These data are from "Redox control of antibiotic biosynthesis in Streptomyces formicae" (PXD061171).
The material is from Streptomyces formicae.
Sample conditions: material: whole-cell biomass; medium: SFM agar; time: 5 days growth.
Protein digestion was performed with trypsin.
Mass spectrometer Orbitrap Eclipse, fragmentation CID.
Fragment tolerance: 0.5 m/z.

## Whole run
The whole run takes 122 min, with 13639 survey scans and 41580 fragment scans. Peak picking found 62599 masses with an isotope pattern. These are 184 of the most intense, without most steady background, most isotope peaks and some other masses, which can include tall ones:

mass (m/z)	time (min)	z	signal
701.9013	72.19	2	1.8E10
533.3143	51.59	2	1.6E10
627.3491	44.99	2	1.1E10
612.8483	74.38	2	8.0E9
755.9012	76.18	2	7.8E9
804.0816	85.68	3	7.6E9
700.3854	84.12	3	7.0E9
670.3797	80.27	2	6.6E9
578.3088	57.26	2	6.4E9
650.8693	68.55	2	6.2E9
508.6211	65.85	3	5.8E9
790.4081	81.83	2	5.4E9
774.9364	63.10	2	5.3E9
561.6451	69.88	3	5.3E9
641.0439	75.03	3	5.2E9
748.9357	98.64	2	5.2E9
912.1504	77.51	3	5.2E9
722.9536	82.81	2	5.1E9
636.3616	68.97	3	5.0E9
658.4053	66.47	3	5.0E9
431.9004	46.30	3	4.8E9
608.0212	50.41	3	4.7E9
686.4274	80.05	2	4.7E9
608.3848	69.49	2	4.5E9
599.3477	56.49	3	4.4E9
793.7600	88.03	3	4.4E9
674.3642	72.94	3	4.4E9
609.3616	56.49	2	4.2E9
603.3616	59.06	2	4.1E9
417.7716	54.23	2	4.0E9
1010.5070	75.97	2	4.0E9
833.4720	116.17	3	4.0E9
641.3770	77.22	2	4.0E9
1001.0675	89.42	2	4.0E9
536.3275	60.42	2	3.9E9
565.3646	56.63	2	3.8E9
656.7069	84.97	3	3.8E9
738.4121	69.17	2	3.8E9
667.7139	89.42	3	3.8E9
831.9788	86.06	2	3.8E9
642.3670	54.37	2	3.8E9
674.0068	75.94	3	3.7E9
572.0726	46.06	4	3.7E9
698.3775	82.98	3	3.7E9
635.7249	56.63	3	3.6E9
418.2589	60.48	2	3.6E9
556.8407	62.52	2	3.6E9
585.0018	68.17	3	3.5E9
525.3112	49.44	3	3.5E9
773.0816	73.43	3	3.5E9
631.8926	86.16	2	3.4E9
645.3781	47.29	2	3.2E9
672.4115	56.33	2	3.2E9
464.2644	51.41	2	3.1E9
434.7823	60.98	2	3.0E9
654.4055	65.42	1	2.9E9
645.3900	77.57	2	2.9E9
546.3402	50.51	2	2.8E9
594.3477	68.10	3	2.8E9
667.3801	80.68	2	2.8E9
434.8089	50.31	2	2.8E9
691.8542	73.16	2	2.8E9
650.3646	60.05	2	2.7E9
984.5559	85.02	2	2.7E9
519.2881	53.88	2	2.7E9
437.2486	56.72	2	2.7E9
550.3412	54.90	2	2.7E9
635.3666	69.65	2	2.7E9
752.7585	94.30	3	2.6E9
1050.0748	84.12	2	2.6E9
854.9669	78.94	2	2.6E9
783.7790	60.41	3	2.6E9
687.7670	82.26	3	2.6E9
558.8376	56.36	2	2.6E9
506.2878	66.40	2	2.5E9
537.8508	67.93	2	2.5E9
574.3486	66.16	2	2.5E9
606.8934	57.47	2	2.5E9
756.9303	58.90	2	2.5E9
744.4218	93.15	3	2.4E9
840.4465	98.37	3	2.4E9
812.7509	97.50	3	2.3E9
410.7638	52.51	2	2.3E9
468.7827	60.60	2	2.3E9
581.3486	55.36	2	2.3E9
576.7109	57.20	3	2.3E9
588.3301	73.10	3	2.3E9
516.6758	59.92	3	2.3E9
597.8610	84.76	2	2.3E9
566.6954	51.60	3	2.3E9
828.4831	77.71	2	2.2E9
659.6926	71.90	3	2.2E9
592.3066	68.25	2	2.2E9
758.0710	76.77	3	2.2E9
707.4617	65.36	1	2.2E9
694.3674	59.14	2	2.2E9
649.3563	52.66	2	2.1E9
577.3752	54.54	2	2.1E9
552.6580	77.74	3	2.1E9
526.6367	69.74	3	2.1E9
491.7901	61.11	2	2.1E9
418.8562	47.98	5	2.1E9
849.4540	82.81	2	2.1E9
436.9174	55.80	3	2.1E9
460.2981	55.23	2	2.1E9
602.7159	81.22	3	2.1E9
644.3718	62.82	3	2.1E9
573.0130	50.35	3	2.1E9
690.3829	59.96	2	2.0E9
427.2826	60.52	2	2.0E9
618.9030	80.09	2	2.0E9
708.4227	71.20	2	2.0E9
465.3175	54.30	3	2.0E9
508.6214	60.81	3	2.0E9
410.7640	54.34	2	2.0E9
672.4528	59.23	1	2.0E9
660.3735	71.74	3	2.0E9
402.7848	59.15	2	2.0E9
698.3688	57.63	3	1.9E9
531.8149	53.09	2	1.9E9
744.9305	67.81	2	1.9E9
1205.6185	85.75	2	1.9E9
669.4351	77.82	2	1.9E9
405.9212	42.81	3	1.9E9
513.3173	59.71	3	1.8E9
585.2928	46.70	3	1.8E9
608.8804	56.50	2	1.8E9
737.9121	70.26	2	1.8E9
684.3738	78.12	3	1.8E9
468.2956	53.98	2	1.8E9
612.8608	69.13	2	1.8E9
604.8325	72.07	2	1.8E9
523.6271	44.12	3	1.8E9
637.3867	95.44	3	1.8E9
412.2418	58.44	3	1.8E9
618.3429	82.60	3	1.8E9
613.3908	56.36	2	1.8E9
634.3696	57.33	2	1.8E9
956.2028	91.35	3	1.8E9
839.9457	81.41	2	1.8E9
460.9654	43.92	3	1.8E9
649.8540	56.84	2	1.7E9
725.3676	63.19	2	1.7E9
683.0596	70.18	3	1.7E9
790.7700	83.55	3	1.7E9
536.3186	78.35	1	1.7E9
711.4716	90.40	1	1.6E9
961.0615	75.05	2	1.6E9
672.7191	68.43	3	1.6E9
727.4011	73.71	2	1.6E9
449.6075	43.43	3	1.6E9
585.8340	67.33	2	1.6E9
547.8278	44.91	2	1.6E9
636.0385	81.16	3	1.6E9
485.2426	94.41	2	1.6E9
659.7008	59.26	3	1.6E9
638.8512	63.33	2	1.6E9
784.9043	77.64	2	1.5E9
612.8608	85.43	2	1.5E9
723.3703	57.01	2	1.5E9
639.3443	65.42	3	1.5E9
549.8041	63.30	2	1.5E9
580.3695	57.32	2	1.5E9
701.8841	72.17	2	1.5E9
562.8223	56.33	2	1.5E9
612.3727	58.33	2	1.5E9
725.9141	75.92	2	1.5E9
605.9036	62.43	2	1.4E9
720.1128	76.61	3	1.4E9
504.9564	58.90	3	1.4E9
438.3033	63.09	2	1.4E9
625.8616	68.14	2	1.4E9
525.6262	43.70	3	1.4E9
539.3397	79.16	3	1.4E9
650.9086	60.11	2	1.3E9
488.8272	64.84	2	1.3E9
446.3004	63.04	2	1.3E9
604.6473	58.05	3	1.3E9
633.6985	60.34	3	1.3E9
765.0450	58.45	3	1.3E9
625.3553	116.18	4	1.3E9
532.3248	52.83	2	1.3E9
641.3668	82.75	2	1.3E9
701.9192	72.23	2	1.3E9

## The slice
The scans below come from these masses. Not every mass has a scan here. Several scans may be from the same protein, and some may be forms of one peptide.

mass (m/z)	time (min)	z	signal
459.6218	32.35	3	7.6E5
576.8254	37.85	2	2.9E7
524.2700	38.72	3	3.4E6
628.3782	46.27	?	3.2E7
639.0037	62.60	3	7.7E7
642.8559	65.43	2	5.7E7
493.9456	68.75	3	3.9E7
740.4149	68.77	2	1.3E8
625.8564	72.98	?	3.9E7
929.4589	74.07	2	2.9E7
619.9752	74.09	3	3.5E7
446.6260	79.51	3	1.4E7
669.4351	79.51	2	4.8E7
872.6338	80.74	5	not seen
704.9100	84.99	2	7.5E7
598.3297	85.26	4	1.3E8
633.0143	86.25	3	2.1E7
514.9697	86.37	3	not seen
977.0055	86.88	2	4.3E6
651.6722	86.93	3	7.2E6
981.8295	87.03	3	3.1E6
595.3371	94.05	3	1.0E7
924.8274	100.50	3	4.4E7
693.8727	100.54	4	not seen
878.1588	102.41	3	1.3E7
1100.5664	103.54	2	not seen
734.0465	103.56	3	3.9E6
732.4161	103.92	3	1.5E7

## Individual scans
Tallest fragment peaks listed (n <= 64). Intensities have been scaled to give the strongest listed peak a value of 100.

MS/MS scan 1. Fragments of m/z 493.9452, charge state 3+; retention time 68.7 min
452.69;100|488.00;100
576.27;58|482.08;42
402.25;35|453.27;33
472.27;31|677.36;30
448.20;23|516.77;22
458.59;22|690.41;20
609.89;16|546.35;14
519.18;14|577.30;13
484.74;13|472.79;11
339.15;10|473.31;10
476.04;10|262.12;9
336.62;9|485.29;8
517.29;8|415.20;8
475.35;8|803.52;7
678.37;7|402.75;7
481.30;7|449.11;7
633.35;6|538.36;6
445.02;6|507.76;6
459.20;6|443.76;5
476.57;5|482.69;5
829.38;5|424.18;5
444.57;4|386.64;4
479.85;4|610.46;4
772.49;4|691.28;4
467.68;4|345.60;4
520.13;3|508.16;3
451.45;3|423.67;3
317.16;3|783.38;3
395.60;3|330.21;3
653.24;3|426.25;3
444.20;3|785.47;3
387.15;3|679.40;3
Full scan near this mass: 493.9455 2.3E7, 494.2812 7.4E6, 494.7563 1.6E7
Annotated peaks: 452.69 is b7++, 488.00 is parent-H2O+++, 576.27 is y5, 402.25 is b6++, 472.27 is b8-H2O++, 677.36 is y6, 448.20 is y3, 516.77 is b9++, 690.41 is b5, 609.89 is b10++, 546.35 is b3, 519.18 is y4, 577.30 is y5 M+1, 339.15 is y6++, 262.12 is y2, 475.35 is b2, 803.52 is b6, 678.37 is y6 M+1, 481.30 is b8++, 449.11 is y3 M+1, 633.35 is b4, 424.18 is y8++, 691.28 is b5 M+1, 467.68 is y9++, 520.13 is y4 M+1, 785.47 is b6-H2O
Putative peptide: [TMTpro]-AVASGLTGAWSR, almost certain, 99%

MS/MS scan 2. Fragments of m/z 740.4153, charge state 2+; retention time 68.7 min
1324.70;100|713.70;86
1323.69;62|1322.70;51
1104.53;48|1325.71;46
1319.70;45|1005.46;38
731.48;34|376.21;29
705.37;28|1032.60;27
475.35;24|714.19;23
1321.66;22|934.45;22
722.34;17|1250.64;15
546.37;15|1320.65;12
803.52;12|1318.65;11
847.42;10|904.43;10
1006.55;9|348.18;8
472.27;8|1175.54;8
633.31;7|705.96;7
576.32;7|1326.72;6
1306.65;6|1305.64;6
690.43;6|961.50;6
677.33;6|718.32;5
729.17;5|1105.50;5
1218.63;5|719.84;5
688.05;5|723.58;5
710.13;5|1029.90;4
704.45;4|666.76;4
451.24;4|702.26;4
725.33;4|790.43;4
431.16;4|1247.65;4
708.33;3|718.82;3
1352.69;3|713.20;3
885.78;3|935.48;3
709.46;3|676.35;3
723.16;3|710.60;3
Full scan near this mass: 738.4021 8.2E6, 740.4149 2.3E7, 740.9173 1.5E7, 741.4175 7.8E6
The same neutral mass as scan 1, in a different charge state and at about the same time. Recurring here: that scan's b2, b3, b4, b5, b6, y5 and y6.
Annotated peaks: 1104.53 is y11, 1005.46 is y10, 731.48 is parent-H2O++, 376.21 is b1, 1032.60 is b9, 475.35 is b2, 934.45 is y9, 546.37 is b3, 803.52 is b6, 847.42 is y8, 904.43 is b7, 1006.55 is y10 M+1, 348.18 is a1, 633.31 is b4, 576.32 is y5, 1305.64 is b11, 690.43 is b5, 961.50 is b8, 677.33 is y6, 1105.50 is y11 M+1, 1218.63 is b10, 790.43 is y7, 431.16 is y3-NH3, 935.48 is y9 M+1
Putative peptide: [TMTpro]-AVASGLTGAWSR, almost certain, 99%

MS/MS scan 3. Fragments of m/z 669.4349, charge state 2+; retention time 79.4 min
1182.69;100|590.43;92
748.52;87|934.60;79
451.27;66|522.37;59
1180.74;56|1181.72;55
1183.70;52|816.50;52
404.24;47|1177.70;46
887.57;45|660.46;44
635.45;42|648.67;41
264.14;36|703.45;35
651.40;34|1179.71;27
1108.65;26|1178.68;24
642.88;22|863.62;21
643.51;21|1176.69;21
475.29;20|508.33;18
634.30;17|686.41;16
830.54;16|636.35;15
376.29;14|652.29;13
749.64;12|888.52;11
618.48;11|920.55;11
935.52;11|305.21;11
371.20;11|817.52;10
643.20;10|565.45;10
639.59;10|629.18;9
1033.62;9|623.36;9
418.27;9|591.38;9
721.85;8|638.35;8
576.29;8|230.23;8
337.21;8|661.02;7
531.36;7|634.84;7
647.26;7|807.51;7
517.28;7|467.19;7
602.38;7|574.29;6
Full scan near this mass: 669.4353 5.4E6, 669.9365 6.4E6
Annotated peaks: 590.43 is b3, 748.52 is y4, 934.60 is y6, 451.27 is y1, 522.37 is y2, 816.50 is b5, 404.24 is b1, 887.57 is b6, 660.46 is parent-H2O++, 635.45 is y3, 703.45 is b4, 863.62 is y5, 475.29 is b2, 636.35 is y3 M+1, 376.29 is a1, 749.64 is y4 M+1, 888.52 is b6 M+1, 618.48 is y3-NH3, 935.52 is y6 M+1, 817.52 is b5 M+1, 591.38 is b3 M+1
Putative peptide: [TMTpro]-VADLLAK[TMTpro], almost certain, 99%

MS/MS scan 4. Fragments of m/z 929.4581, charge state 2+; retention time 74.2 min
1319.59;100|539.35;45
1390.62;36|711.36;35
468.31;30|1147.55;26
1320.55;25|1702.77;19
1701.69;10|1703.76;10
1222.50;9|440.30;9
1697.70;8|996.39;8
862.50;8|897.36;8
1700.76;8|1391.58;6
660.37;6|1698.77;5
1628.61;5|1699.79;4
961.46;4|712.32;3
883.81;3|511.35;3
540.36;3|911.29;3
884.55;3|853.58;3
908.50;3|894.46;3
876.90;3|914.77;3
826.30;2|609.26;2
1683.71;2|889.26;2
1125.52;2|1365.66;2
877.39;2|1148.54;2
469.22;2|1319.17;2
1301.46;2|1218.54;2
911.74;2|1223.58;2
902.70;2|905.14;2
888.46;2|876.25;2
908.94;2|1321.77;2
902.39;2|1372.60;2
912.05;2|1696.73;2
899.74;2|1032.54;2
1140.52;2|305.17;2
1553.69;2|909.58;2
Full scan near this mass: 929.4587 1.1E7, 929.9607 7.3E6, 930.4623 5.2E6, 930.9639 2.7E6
Annotated peaks: 1319.59 is y12, 539.35 is b2, 1390.62 is y13, 711.36 is y6, 468.31 is b1, 1147.55 is b8, 1320.55 is y12 M+1, 1222.50 is y11, 440.30 is a1, 996.39 is y9, 862.50 is b5, 897.36 is y8, 1391.58 is y13 M+1, 660.37 is y12++, 961.46 is b6, 712.32 is y6 M+1, 511.35 is a2, 540.36 is b2 M+1, 826.30 is y7, 1683.71 is b13, 1125.52 is y10, 1365.66 is b10, 1148.54 is b8 M+1, 469.22 is b1 M+1, 1218.54 is b9, 1223.58 is y11 M+1, 1372.60 is y13-H2O, 1032.54 is b7
Putative peptide: [TMTpro]-YAPPEVADAFC[Carbamidomethyl]ASR, almost certain, 99%

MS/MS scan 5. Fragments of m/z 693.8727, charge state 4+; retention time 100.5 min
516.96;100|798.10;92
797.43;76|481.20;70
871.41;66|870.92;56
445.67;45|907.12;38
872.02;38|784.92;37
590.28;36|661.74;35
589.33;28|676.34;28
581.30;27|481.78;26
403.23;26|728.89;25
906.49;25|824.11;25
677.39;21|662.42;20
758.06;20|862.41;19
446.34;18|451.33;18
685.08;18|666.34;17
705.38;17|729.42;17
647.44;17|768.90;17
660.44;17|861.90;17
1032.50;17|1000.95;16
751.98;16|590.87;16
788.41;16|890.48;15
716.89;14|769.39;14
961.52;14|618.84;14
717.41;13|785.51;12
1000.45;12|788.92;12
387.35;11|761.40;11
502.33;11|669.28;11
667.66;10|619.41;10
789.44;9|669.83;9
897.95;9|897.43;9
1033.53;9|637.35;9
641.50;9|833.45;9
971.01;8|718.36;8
Annotated peaks: 797.43 is y15++, 871.41 is y16++, 661.74 is y12++, 589.33 is y5, 403.23 is y3, 906.49 is y17++, 647.44 is b4, 768.90 is y14++, 660.44 is y6, 1032.50 is b8, 890.48 is b6, 961.52 is b7, 1000.45 is b17++, 502.33 is y4, 1033.53 is b8 M+1, 833.45 is b5
Putative peptide: [TMTpro]-LGGDWGAAFGTLPHSLDLASVVER, almost certain, 99%

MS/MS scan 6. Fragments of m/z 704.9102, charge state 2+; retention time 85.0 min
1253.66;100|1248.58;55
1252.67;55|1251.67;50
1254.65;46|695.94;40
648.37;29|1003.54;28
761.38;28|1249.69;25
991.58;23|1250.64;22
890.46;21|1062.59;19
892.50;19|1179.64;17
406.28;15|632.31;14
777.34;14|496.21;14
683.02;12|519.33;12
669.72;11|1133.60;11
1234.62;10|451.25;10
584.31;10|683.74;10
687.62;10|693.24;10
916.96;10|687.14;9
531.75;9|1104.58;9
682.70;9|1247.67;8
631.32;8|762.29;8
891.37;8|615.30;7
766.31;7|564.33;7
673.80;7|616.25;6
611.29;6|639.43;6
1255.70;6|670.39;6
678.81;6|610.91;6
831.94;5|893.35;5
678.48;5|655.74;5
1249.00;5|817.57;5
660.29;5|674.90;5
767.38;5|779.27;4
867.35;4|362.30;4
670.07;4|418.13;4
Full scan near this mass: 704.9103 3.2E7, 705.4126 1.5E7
Annotated peaks: 695.94 is parent-H2O++, 648.37 is y6, 1003.54 is y9, 761.38 is b4, 991.58 is b6, 890.46 is y8, 1062.59 is b7, 892.50 is b5, 406.28 is b1, 632.31 is b3, 777.34 is y7, 519.33 is b2, 1133.60 is b8, 1234.62 is b9, 631.32 is y6-NH3, 762.29 is b4 M+1, 891.37 is y8 M+1, 893.35 is b5 M+1, 418.13 is y4
Putative peptide: [TMTpro]-TIIEMVAATR, almost certain, 99%

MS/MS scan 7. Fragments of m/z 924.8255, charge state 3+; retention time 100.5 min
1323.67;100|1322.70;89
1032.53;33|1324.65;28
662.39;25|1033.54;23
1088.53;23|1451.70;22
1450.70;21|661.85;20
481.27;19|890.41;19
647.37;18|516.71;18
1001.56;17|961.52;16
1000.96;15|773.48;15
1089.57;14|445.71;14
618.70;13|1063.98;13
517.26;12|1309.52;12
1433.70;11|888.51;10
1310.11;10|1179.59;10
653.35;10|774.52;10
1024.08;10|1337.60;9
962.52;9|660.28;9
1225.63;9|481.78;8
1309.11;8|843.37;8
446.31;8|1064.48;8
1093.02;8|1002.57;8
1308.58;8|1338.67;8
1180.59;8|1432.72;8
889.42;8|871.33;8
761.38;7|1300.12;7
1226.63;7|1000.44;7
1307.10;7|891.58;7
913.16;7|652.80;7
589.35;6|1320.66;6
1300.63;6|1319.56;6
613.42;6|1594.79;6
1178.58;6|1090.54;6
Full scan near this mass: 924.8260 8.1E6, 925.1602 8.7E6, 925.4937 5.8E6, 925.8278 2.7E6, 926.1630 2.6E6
Same neutral mass as scan 5, at another charge and at about the same time. Recurring here: scan 5's b4, b6, b7, b8, y5, y6 and y12++.
Annotated peaks: 1322.70 is y12, 1032.53 is b8, 1033.54 is b8 M+1, 1088.53 is y10, 1451.70 is b12 M+1, 1450.70 is b12, 661.85 is y12++, 481.27 is b7++, 890.41 is b6, 647.37 is b4, 1001.56 is y9, 961.52 is b7, 1000.96 is b17++, 773.48 is y7, 1089.57 is y10 M+1, 445.71 is b6++, 1063.98 is y20++, 888.51 is y8, 1179.59 is b9, 1337.60 is b11, 962.52 is b7 M+1, 660.28 is y6, 1225.63 is y11, 843.37 is b14++, 1093.02 is b19++, 1002.57 is y9 M+1, 1338.67 is b11 M+1, 1180.59 is b9 M+1, 1432.72 is b12-H2O, 1226.63 is y11 M+1, 891.58 is b6 M+1, 652.80 is y12-H2O++, 589.35 is y5, 1320.66 is b11-NH3, 613.42 is y11++, 1178.58 is y23++
Putative peptide: [TMTpro]-LGGDWGAAFGTLPHSLDLASVVER, almost certain, 99%

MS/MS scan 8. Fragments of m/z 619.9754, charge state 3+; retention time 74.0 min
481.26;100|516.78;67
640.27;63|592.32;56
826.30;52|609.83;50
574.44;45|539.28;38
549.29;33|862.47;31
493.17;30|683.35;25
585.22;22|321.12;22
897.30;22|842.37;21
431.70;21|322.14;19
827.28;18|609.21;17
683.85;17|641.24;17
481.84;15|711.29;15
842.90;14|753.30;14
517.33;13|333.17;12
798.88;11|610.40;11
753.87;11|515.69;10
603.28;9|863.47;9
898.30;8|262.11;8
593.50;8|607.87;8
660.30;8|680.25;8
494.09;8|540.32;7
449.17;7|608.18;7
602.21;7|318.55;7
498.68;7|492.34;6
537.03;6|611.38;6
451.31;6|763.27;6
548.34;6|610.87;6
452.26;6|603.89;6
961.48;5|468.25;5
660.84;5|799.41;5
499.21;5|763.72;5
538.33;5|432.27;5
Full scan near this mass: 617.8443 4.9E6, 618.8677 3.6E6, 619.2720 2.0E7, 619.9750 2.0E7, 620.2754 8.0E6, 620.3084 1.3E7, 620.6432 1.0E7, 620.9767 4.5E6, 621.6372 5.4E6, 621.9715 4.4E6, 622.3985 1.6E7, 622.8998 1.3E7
Same neutral mass as scan 4, in a different charge state and at about the same time. Shared peaks include that scan's b1, b2, b5, b6, y6, y7, y8 and y12++.
Annotated peaks: 481.26 is b6++, 516.78 is b7++, 640.27 is y5, 826.30 is y7, 609.83 is b9++, 574.44 is b8++, 539.28 is b2, 862.47 is b5, 493.17 is y4, 683.35 is b10++, 897.30 is y8, 842.37 is b13++, 431.70 is b5++, 827.28 is y7 M+1, 641.24 is y5 M+1, 711.29 is y6, 333.17 is y3, 798.88 is b12++, 863.47 is b5 M+1, 898.30 is y8 M+1, 262.11 is y2, 660.30 is y12++, 494.09 is y4 M+1, 540.32 is b2 M+1, 449.17 is y8++, 498.68 is y9++, 763.27 is b11++, 961.48 is b6, 468.25 is b1
Putative peptide: [TMTpro]-YAPPEVADAFC[Carbamidomethyl]ASR, almost certain, 99%

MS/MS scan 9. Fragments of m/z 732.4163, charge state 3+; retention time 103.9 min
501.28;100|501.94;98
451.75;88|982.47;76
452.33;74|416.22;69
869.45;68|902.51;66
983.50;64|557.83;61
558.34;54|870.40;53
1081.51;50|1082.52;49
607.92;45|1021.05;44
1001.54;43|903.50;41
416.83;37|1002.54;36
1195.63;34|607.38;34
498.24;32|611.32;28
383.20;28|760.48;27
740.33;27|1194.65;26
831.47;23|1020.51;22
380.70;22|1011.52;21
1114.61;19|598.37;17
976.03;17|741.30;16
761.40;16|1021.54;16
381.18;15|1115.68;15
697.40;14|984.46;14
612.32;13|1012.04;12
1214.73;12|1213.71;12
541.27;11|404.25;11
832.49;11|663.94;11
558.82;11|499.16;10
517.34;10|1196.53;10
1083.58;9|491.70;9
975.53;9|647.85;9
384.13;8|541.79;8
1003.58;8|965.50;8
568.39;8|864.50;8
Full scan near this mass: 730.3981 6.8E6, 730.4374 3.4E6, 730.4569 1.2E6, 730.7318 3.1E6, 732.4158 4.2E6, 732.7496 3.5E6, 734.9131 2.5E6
Annotated peaks: 982.47 is y8, 869.45 is y7, 902.51 is b7, 557.83 is b9++, 1081.51 is y9, 1001.54 is b8, 903.50 is b7 M+1, 607.38 is b10++, 498.24 is y4, 611.32 is y5, 383.20 is y3, 760.48 is b5, 740.33 is y6, 1194.65 is y10, 831.47 is b6, 1011.52 is b17++, 1114.61 is b9, 976.03 is b16++, 741.30 is y6 M+1, 761.40 is b5 M+1, 1115.68 is b9 M+1, 612.32 is y5 M+1, 1213.71 is b10, 541.27 is y9++, 404.25 is b1, 832.49 is b6 M+1, 663.94 is b11++, 499.16 is y4 M+1, 517.34 is b2, 491.70 is y8++, 647.85 is y11++, 384.13 is y3 M+1, 965.50 is y8-NH3
Putative peptide: [TMTpro]-VLGEGAAVLVLEELDHAR, almost certain, 99%

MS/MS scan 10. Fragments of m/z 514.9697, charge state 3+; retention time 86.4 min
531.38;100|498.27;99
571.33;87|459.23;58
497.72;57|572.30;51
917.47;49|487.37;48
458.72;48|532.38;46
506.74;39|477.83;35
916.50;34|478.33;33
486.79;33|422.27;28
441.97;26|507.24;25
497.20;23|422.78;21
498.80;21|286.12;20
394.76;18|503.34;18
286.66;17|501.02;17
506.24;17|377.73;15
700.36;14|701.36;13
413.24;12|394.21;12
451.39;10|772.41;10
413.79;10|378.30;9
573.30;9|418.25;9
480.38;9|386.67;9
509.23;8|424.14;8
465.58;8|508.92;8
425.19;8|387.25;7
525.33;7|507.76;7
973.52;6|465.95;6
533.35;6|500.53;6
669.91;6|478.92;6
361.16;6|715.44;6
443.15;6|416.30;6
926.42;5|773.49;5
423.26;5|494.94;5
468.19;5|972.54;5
Annotated peaks: 531.38 is b2, 571.33 is y4, 458.72 is y8++, 532.38 is b2 M+1, 506.74 is y9++, 477.83 is b7-H2O++, 486.79 is b7++, 422.27 is b6++, 503.34 is a2, 700.36 is y5, 413.24 is b6-H2O++, 772.41 is b5, 418.25 is b1, 386.67 is b5++ or y6++, 509.23 is parent-H2O+++, 361.16 is y2, 715.44 is b4, 773.49 is b5 M+1, 972.54 is b7
Putative peptide: [TMTpro]-LLPSGAEPLWR, almost certain, 99%

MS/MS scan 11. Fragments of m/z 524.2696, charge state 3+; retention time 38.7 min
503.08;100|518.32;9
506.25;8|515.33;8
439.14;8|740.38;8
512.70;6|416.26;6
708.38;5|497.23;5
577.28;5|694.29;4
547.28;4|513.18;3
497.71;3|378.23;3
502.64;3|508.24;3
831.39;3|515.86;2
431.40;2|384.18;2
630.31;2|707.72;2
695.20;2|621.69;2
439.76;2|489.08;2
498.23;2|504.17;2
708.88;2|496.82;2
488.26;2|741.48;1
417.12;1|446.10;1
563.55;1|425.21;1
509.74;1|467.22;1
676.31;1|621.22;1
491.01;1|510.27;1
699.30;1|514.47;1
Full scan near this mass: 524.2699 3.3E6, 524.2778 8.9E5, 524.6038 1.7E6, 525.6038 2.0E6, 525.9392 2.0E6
Annotated peaks: 518.32 is parent-H2O+++, 506.25 is b2, 439.14 is b5++, 740.38 is b4, 512.70 is b6++, 416.26 is y7++, 577.28 is b3, 694.29 is y6, 547.28 is y5, 497.71 is y8++, 831.39 is y7, 695.20 is y6 M+1, 741.48 is b4 M+1
Putative peptide: [TMTpro]-SNAYHM[Oxidation]TGLTR, almost certain, 99%

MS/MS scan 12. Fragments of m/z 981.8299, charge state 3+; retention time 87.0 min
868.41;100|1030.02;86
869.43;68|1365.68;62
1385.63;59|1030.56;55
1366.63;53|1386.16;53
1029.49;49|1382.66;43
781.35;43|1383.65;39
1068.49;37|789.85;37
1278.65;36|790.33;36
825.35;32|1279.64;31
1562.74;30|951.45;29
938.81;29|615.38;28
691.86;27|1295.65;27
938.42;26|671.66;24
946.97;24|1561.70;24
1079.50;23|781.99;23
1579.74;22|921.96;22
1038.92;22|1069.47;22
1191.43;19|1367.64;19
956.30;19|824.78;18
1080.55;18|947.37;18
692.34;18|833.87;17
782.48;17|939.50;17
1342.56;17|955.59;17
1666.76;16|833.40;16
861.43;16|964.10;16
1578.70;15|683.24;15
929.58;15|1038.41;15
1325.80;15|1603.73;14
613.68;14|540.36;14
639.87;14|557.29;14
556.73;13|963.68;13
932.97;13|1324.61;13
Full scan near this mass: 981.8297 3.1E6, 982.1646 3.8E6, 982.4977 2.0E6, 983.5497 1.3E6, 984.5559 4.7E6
Annotated peaks: 868.41 is y7, 869.43 is y7 M+1, 1365.68 is y12, 1385.63 is b24++, 1366.63 is y12 M+1, 1029.49 is b18-H2O++, 1382.66 is b11, 781.35 is y6, 1383.65 is b11 M+1, 1068.49 is y9, 789.85 is b13++, 1278.65 is y11, 825.35 is y15++, 1279.64 is y11 M+1, 951.45 is b6, 938.81 is b16++, 1295.65 is b10, 1561.70 is y14, 1079.50 is b8, 1069.47 is y9 M+1, 1080.55 is b8 M+1, 833.87 is b14++, 1578.70 is b13, 683.24 is y12++, 929.58 is b16-H2O++, 1038.41 is b18++ or y20-H2O++, 639.87 is y11++, 932.97 is y17++
Putative peptide: [TMTpro]-ADVM[Oxidation]ITGASESPVSPITVSC[Carbamidomethyl]FDAIR, highly likely, 90%

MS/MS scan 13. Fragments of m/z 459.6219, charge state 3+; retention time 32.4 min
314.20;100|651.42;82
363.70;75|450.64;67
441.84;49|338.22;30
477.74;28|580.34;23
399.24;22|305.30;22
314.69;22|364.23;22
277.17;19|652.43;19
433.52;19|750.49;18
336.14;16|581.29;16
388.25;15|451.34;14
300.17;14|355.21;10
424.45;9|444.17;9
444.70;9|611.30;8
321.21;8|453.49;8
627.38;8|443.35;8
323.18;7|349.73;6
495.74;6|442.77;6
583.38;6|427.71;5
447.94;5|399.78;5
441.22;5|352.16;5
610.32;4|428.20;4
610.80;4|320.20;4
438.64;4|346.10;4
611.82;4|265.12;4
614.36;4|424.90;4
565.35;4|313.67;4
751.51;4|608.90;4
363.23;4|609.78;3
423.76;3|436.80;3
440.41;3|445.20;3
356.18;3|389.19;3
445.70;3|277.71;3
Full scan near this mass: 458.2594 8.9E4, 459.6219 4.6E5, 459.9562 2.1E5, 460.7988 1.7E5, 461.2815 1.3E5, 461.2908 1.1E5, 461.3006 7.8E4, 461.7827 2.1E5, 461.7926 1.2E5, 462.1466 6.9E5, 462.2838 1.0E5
Annotated peaks: nothing assigned
Putative peptide: unknown

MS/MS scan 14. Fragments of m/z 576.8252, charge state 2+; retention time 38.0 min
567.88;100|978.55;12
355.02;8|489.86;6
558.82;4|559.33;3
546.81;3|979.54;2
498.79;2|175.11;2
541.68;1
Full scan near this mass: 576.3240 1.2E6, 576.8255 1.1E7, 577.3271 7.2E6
Annotated peaks: nothing assigned
Putative peptide: not identified

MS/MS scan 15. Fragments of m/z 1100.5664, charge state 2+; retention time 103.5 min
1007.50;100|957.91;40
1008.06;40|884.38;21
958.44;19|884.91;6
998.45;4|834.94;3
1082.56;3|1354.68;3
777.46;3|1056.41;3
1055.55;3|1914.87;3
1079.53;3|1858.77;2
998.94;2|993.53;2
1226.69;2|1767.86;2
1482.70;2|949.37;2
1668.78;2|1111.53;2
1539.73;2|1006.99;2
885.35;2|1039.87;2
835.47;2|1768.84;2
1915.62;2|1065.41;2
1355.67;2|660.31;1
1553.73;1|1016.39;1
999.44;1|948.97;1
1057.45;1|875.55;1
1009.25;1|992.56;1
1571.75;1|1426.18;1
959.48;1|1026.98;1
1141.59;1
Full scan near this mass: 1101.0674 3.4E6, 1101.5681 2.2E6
Annotated peaks: 884.38 is b14++, 998.45 is b6, 1354.68 is b10, 1914.87 is b15, 1226.69 is b8, 1767.86 is b14, 1482.70 is b11, 1668.78 is b13, 1768.84 is b14 M+1, 1355.67 is b10 M+1, 1553.73 is b12
Putative peptide: [TMTpro]-FDNGFILDGAQADVFVPA, almost certain, 99%

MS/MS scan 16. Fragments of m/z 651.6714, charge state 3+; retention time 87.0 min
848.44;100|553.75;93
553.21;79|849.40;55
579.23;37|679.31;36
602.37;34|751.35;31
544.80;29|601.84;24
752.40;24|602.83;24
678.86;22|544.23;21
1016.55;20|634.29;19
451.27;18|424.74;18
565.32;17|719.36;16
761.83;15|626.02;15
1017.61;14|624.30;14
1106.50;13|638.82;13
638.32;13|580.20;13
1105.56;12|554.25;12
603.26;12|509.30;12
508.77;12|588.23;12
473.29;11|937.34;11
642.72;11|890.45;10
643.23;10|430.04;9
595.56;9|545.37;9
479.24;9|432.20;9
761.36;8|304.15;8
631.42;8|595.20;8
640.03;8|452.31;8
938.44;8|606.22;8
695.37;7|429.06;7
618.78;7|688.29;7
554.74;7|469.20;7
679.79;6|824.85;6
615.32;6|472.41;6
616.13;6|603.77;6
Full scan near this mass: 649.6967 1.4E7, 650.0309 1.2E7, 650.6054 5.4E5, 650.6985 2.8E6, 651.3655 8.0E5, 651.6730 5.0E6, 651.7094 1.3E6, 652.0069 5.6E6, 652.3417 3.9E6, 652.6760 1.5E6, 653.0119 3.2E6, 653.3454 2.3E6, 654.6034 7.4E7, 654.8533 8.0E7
Annotated peaks: 848.44 is b5, 553.75 is y9++, 849.40 is b5 M+1, 579.23 is y4, 751.35 is y6, 601.84 is b8++, 678.86 is b10-H2O++, 1016.55 is b7, 719.36 is b4, 761.83 is b11++, 1017.61 is b7 M+1, 580.20 is y4 M+1, 1105.56 is y9, 508.77 is b7++, 937.34 is y7, 432.20 is y3, 304.15 is y2, 938.44 is y7 M+1, 606.22 is b3, 688.29 is b10++, 469.20 is y7++
Putative peptide: [TMTpro]-VDSLEPAWTAFQER, almost certain, 99%

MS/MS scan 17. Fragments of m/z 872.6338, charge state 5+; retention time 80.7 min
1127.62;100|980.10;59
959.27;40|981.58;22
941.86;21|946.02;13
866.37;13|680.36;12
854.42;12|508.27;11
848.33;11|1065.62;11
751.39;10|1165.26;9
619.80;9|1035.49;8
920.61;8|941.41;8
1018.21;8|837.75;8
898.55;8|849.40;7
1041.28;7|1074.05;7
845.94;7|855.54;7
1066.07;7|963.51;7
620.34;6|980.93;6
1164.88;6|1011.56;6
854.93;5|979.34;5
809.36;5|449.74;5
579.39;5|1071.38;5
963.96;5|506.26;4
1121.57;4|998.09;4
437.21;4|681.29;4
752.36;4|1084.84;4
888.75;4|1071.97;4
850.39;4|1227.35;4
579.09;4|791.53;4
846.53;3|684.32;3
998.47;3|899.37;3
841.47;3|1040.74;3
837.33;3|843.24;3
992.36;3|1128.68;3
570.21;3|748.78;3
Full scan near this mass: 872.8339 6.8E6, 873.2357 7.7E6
Annotated peaks: nothing assigned
Putative peptide: none found

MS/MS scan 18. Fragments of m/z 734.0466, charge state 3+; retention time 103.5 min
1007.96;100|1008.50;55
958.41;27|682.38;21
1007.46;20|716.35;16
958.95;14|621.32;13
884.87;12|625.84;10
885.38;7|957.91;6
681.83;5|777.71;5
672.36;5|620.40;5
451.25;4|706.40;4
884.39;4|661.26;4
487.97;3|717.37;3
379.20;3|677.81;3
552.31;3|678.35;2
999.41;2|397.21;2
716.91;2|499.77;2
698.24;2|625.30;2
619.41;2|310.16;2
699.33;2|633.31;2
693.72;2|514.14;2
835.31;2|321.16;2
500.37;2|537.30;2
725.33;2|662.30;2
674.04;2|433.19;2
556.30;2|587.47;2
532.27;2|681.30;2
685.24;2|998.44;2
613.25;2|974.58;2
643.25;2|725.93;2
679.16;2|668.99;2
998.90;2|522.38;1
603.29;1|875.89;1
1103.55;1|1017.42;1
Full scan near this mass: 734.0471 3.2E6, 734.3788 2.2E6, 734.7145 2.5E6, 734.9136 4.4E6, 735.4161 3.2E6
Annotated peaks: 1007.96 is b16++, 958.41 is b15++, 884.87 is b14++, 885.38 is b5, 677.81 is b10++
Putative peptide: [TMTpro]-FDNGFILDGAQADVFVPA, highly likely, 90%

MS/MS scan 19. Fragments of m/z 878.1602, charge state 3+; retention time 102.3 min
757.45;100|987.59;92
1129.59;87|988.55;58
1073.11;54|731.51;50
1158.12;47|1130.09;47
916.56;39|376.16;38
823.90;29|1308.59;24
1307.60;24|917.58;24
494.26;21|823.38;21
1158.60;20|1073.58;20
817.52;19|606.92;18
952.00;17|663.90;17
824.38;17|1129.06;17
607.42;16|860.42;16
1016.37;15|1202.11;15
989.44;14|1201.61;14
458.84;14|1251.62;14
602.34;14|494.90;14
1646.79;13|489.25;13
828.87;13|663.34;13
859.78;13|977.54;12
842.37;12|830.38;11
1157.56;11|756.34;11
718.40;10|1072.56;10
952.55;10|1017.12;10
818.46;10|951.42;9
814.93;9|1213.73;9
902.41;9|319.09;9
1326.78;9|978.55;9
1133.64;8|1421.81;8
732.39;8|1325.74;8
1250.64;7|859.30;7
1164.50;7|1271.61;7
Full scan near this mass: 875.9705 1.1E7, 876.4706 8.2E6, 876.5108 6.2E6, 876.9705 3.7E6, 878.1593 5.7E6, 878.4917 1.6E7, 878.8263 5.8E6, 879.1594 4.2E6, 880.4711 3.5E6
Annotated peaks: 987.59 is b8, 1129.59 is b21++, 988.55 is b8 M+1, 731.51 is y7, 1158.12 is b22++, 916.56 is b7, 376.16 is y4, 823.90 is y17++, 1308.59 is y13 M+1, 1307.60 is y13, 917.58 is b7 M+1, 817.52 is b6, 952.00 is b18++, 663.90 is b12++, 1016.37 is b19++, 1201.61 is b23++, 602.34 is y6, 489.25 is y5, 828.87 is b16++, 977.54 is y9, 830.38 is y8, 718.40 is b5, 1072.56 is b20++, 818.46 is b6 M+1, 902.41 is b17++, 319.09 is y3, 978.55 is y9 M+1, 732.39 is y7 M+1, 1325.74 is b12, 1250.64 is y12, 859.30 is y18++
Putative peptide: [TMTpro]-VTGVGVVAPGAIGSDAFVELLGSGR, almost certain, 99%

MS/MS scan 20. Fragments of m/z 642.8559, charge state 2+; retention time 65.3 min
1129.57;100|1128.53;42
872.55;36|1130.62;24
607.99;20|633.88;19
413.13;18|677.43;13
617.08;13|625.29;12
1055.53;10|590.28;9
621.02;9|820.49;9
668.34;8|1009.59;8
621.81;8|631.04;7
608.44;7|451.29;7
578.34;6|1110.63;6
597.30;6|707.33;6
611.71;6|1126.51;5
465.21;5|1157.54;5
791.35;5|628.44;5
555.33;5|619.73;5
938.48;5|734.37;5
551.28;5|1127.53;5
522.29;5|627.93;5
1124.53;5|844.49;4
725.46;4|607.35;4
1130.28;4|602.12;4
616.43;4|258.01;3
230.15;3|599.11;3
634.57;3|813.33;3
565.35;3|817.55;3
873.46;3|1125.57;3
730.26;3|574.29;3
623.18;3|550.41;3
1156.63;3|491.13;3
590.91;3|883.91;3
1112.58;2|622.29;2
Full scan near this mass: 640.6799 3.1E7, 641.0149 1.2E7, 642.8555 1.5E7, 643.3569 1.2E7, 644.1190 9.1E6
Annotated peaks: 633.88 is parent-H2O++, 677.43 is b3, 590.28 is y6-H2O, 820.49 is y8, 1009.59 is b7, 608.44 is y6, 578.34 is b2, 1110.63 is b8, 707.33 is y7, 465.21 is b1, 938.48 is b6, 734.37 is b4, 551.28 is y5, 550.41 is a2
Putative peptide: [TMTpro]-C[Carbamidomethyl]LVGGFATR, almost certain, 99%

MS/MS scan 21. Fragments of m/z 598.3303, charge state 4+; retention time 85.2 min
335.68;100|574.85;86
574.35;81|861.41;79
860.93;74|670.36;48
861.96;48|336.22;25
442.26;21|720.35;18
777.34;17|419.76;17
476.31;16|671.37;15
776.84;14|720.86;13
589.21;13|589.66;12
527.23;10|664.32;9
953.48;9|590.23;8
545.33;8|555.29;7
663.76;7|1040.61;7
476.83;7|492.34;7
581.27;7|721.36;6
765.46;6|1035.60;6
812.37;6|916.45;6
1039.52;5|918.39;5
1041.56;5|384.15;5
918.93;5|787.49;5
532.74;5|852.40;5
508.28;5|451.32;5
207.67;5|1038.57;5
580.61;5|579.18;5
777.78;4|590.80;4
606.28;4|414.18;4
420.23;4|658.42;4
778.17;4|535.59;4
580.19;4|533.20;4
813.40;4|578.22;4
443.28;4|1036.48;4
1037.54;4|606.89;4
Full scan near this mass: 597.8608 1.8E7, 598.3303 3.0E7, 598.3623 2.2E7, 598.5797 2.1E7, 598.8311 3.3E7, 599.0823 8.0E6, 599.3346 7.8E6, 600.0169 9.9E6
Annotated peaks: 335.68 is b3++, 574.35 is y16+++, 861.41 is y16++, 670.36 is b3, 442.26 is b1, 720.35 is y13++, 777.34 is y14++, 419.76 is b5++, 476.31 is b6++, 671.37 is b3 M+1, 664.32 is y12++, 545.33 is y5, 555.29 is b2, 916.45 is y8, 787.49 is y7, 606.28 is y11++, 414.18 is a1, 658.42 is y6, 443.28 is b1 M+1
Putative peptide: [TMTpro]-HLDPALLDSAHEELSLLGR, almost certain, 99%

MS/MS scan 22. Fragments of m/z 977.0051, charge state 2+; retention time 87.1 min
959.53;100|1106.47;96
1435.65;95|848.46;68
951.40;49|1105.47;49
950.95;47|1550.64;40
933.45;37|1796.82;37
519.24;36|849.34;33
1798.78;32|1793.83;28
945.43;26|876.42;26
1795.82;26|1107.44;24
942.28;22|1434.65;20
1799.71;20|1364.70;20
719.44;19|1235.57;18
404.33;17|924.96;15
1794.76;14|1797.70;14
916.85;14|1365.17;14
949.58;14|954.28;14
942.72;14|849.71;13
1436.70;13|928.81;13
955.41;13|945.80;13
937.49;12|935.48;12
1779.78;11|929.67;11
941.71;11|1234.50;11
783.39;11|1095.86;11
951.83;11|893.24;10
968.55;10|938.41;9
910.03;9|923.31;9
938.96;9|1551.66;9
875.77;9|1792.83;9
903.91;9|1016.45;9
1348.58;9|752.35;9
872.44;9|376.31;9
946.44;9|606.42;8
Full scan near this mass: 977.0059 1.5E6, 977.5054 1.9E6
The same neutral mass as scan 16, at another charge and at about the same time. Shared peaks include that scan's b3, b4, b5, b7, y7 and y9.
Annotated peaks: 848.46 is b5, 1105.47 is y9, 519.24 is b2, 849.34 is b5 M+1, 945.43 is b6, 1434.65 is y12, 719.44 is b4, 404.33 is b1, 937.49 is y7, 1234.50 is y10, 1016.45 is b7, 376.31 is a1, 606.42 is b3
Putative peptide: [TMTpro]-VDSLEPAWTAFQER, almost certain, 99%

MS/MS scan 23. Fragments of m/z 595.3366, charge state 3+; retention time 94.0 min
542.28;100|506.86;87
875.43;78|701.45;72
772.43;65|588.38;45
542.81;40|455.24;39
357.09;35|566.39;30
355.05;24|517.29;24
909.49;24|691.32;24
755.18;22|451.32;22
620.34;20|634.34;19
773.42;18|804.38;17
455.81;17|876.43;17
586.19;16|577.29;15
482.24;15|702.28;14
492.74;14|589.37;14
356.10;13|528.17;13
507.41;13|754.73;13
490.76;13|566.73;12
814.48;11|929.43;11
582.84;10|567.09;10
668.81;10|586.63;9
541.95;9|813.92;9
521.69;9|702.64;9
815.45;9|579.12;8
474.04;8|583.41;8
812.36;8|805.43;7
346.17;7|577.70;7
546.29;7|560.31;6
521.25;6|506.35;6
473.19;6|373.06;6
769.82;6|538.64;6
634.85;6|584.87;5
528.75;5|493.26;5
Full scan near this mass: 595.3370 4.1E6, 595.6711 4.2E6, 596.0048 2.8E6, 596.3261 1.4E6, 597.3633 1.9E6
Annotated peaks: 542.28 is b8++, 506.86 is b7++, 875.43 is b6, 701.45 is y7, 772.43 is y8, 588.38 is y6, 455.24 is y9++, 517.29 is y5, 909.49 is y9, 691.32 is b4, 620.34 is b3, 634.34 is b10++, 773.42 is y8 M+1, 804.38 is b5, 876.43 is b6 M+1, 702.28 is y7 M+1, 589.37 is y6 M+1, 490.76 is y10++, 582.84 is y12++, 473.19 is b2-H2O, 769.82 is b13++
Putative peptide: [TMTpro]-DAEALAHAIASIAAR, almost certain, 99%

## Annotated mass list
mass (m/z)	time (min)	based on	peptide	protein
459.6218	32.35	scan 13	unlabelled	-
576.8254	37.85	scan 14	unlabelled	-
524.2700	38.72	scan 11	[TMTpro]-SNAYHM[Oxidation]TGLTR	Polyketide beta-ketoacyl synthase (A0A291QJI6)
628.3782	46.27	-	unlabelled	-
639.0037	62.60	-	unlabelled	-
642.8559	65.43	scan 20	[TMTpro]-C[Carbamidomethyl]LVGGFATR	Polyketide beta-ketoacyl synthase (A0A291QJI6)
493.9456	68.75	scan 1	[TMTpro]-AVASGLTGAWSR	Acyl-CoA dehydrogenase (A0A291QII2)
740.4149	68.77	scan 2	[TMTpro]-AVASGLTGAWSR	Acyl-CoA dehydrogenase (A0A291QII2)
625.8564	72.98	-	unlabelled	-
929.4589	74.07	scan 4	[TMTpro]-YAPPEVADAFC[Carbamidomethyl]ASR	Acyl-CoA dehydrogenase (A0A291QII2)
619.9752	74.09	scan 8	[TMTpro]-YAPPEVADAFC[Carbamidomethyl]ASR	Acyl-CoA dehydrogenase (A0A291QII2)
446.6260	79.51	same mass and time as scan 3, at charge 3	[TMTpro]-VADLLAK[TMTpro]	Polyketide synthase (A0A291QJ79)
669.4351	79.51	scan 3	[TMTpro]-VADLLAK[TMTpro]	Polyketide synthase (A0A291QJ79)
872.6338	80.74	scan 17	unlabelled	-
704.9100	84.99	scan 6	[TMTpro]-TIIEMVAATR	Acyl-CoA dehydrogenase (A0A291QII2)
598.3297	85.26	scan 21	[TMTpro]-HLDPALLDSAHEELSLLGR	Acyl-CoA dehydrogenase (A0A291QII2)
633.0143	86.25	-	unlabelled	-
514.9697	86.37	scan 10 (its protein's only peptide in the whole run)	[TMTpro]-LLPSGAEPLWR	Trk system potassium uptake protein TrkA (A0A291QHN4) (rests on one peptide)
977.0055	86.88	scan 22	[TMTpro]-VDSLEPAWTAFQER	Uncharacterized protein (A0A291QM40)
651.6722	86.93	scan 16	[TMTpro]-VDSLEPAWTAFQER	Uncharacterized protein (A0A291QM40)
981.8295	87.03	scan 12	[TMTpro]-ADVM[Oxidation]ITGASESPVSPITVSC[Carbamidomethyl]FDAIR	Polyketide beta-ketoacyl synthase (A0A291QJI6)
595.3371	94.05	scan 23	[TMTpro]-DAEALAHAIASIAAR	Polyketide synthase (A0A291QJ79)
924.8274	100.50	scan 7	[TMTpro]-LGGDWGAAFGTLPHSLDLASVVER	Acyl-CoA dehydrogenase (A0A291QII2)
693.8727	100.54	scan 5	[TMTpro]-LGGDWGAAFGTLPHSLDLASVVER	Acyl-CoA dehydrogenase (A0A291QII2)
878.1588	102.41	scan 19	[TMTpro]-VTGVGVVAPGAIGSDAFVELLGSGR	Polyketide beta-ketoacyl synthase (A0A291QJI6)
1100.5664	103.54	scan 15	[TMTpro]-FDNGFILDGAQADVFVPA	Uncharacterized protein (A0A291QM40)
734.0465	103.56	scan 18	[TMTpro]-FDNGFILDGAQADVFVPA	Uncharacterized protein (A0A291QM40)
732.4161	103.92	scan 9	[TMTpro]-VLGEGAAVLVLEELDHAR	Polyketide beta-ketoacyl synthase (A0A291QJI6)

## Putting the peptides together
- Scans 1, 2, 4, 5, 6, 7, 8 and 21: 5 peptides of Acyl-CoA dehydrogenase (KY5_6350c, A0A291QII2). These scans cover residues 34-52, 99-110, 290-299 and 502-539 of its 544 residues.
- Scans 3 and 23: 2 peptides of Polyketide synthase (KY5_6753, A0A291QJ79). These scans cover residues 40-46 and 96-110 of its 801 residues.
- Scans 9, 11, 12, 19 and 20: 5 peptides of Polyketide beta-ketoacyl synthase (KY5_6669c, A0A291QJI6). These scans cover residues 7-31, 188-212, 236-253 and 261-280 of its 420 residues.
- Scans 15, 16, 18 and 22: 2 peptides of Uncharacterized protein (KY5_7515, A0A291QM40). These scans cover residues 83-96 and 106-123 of its 123 residues.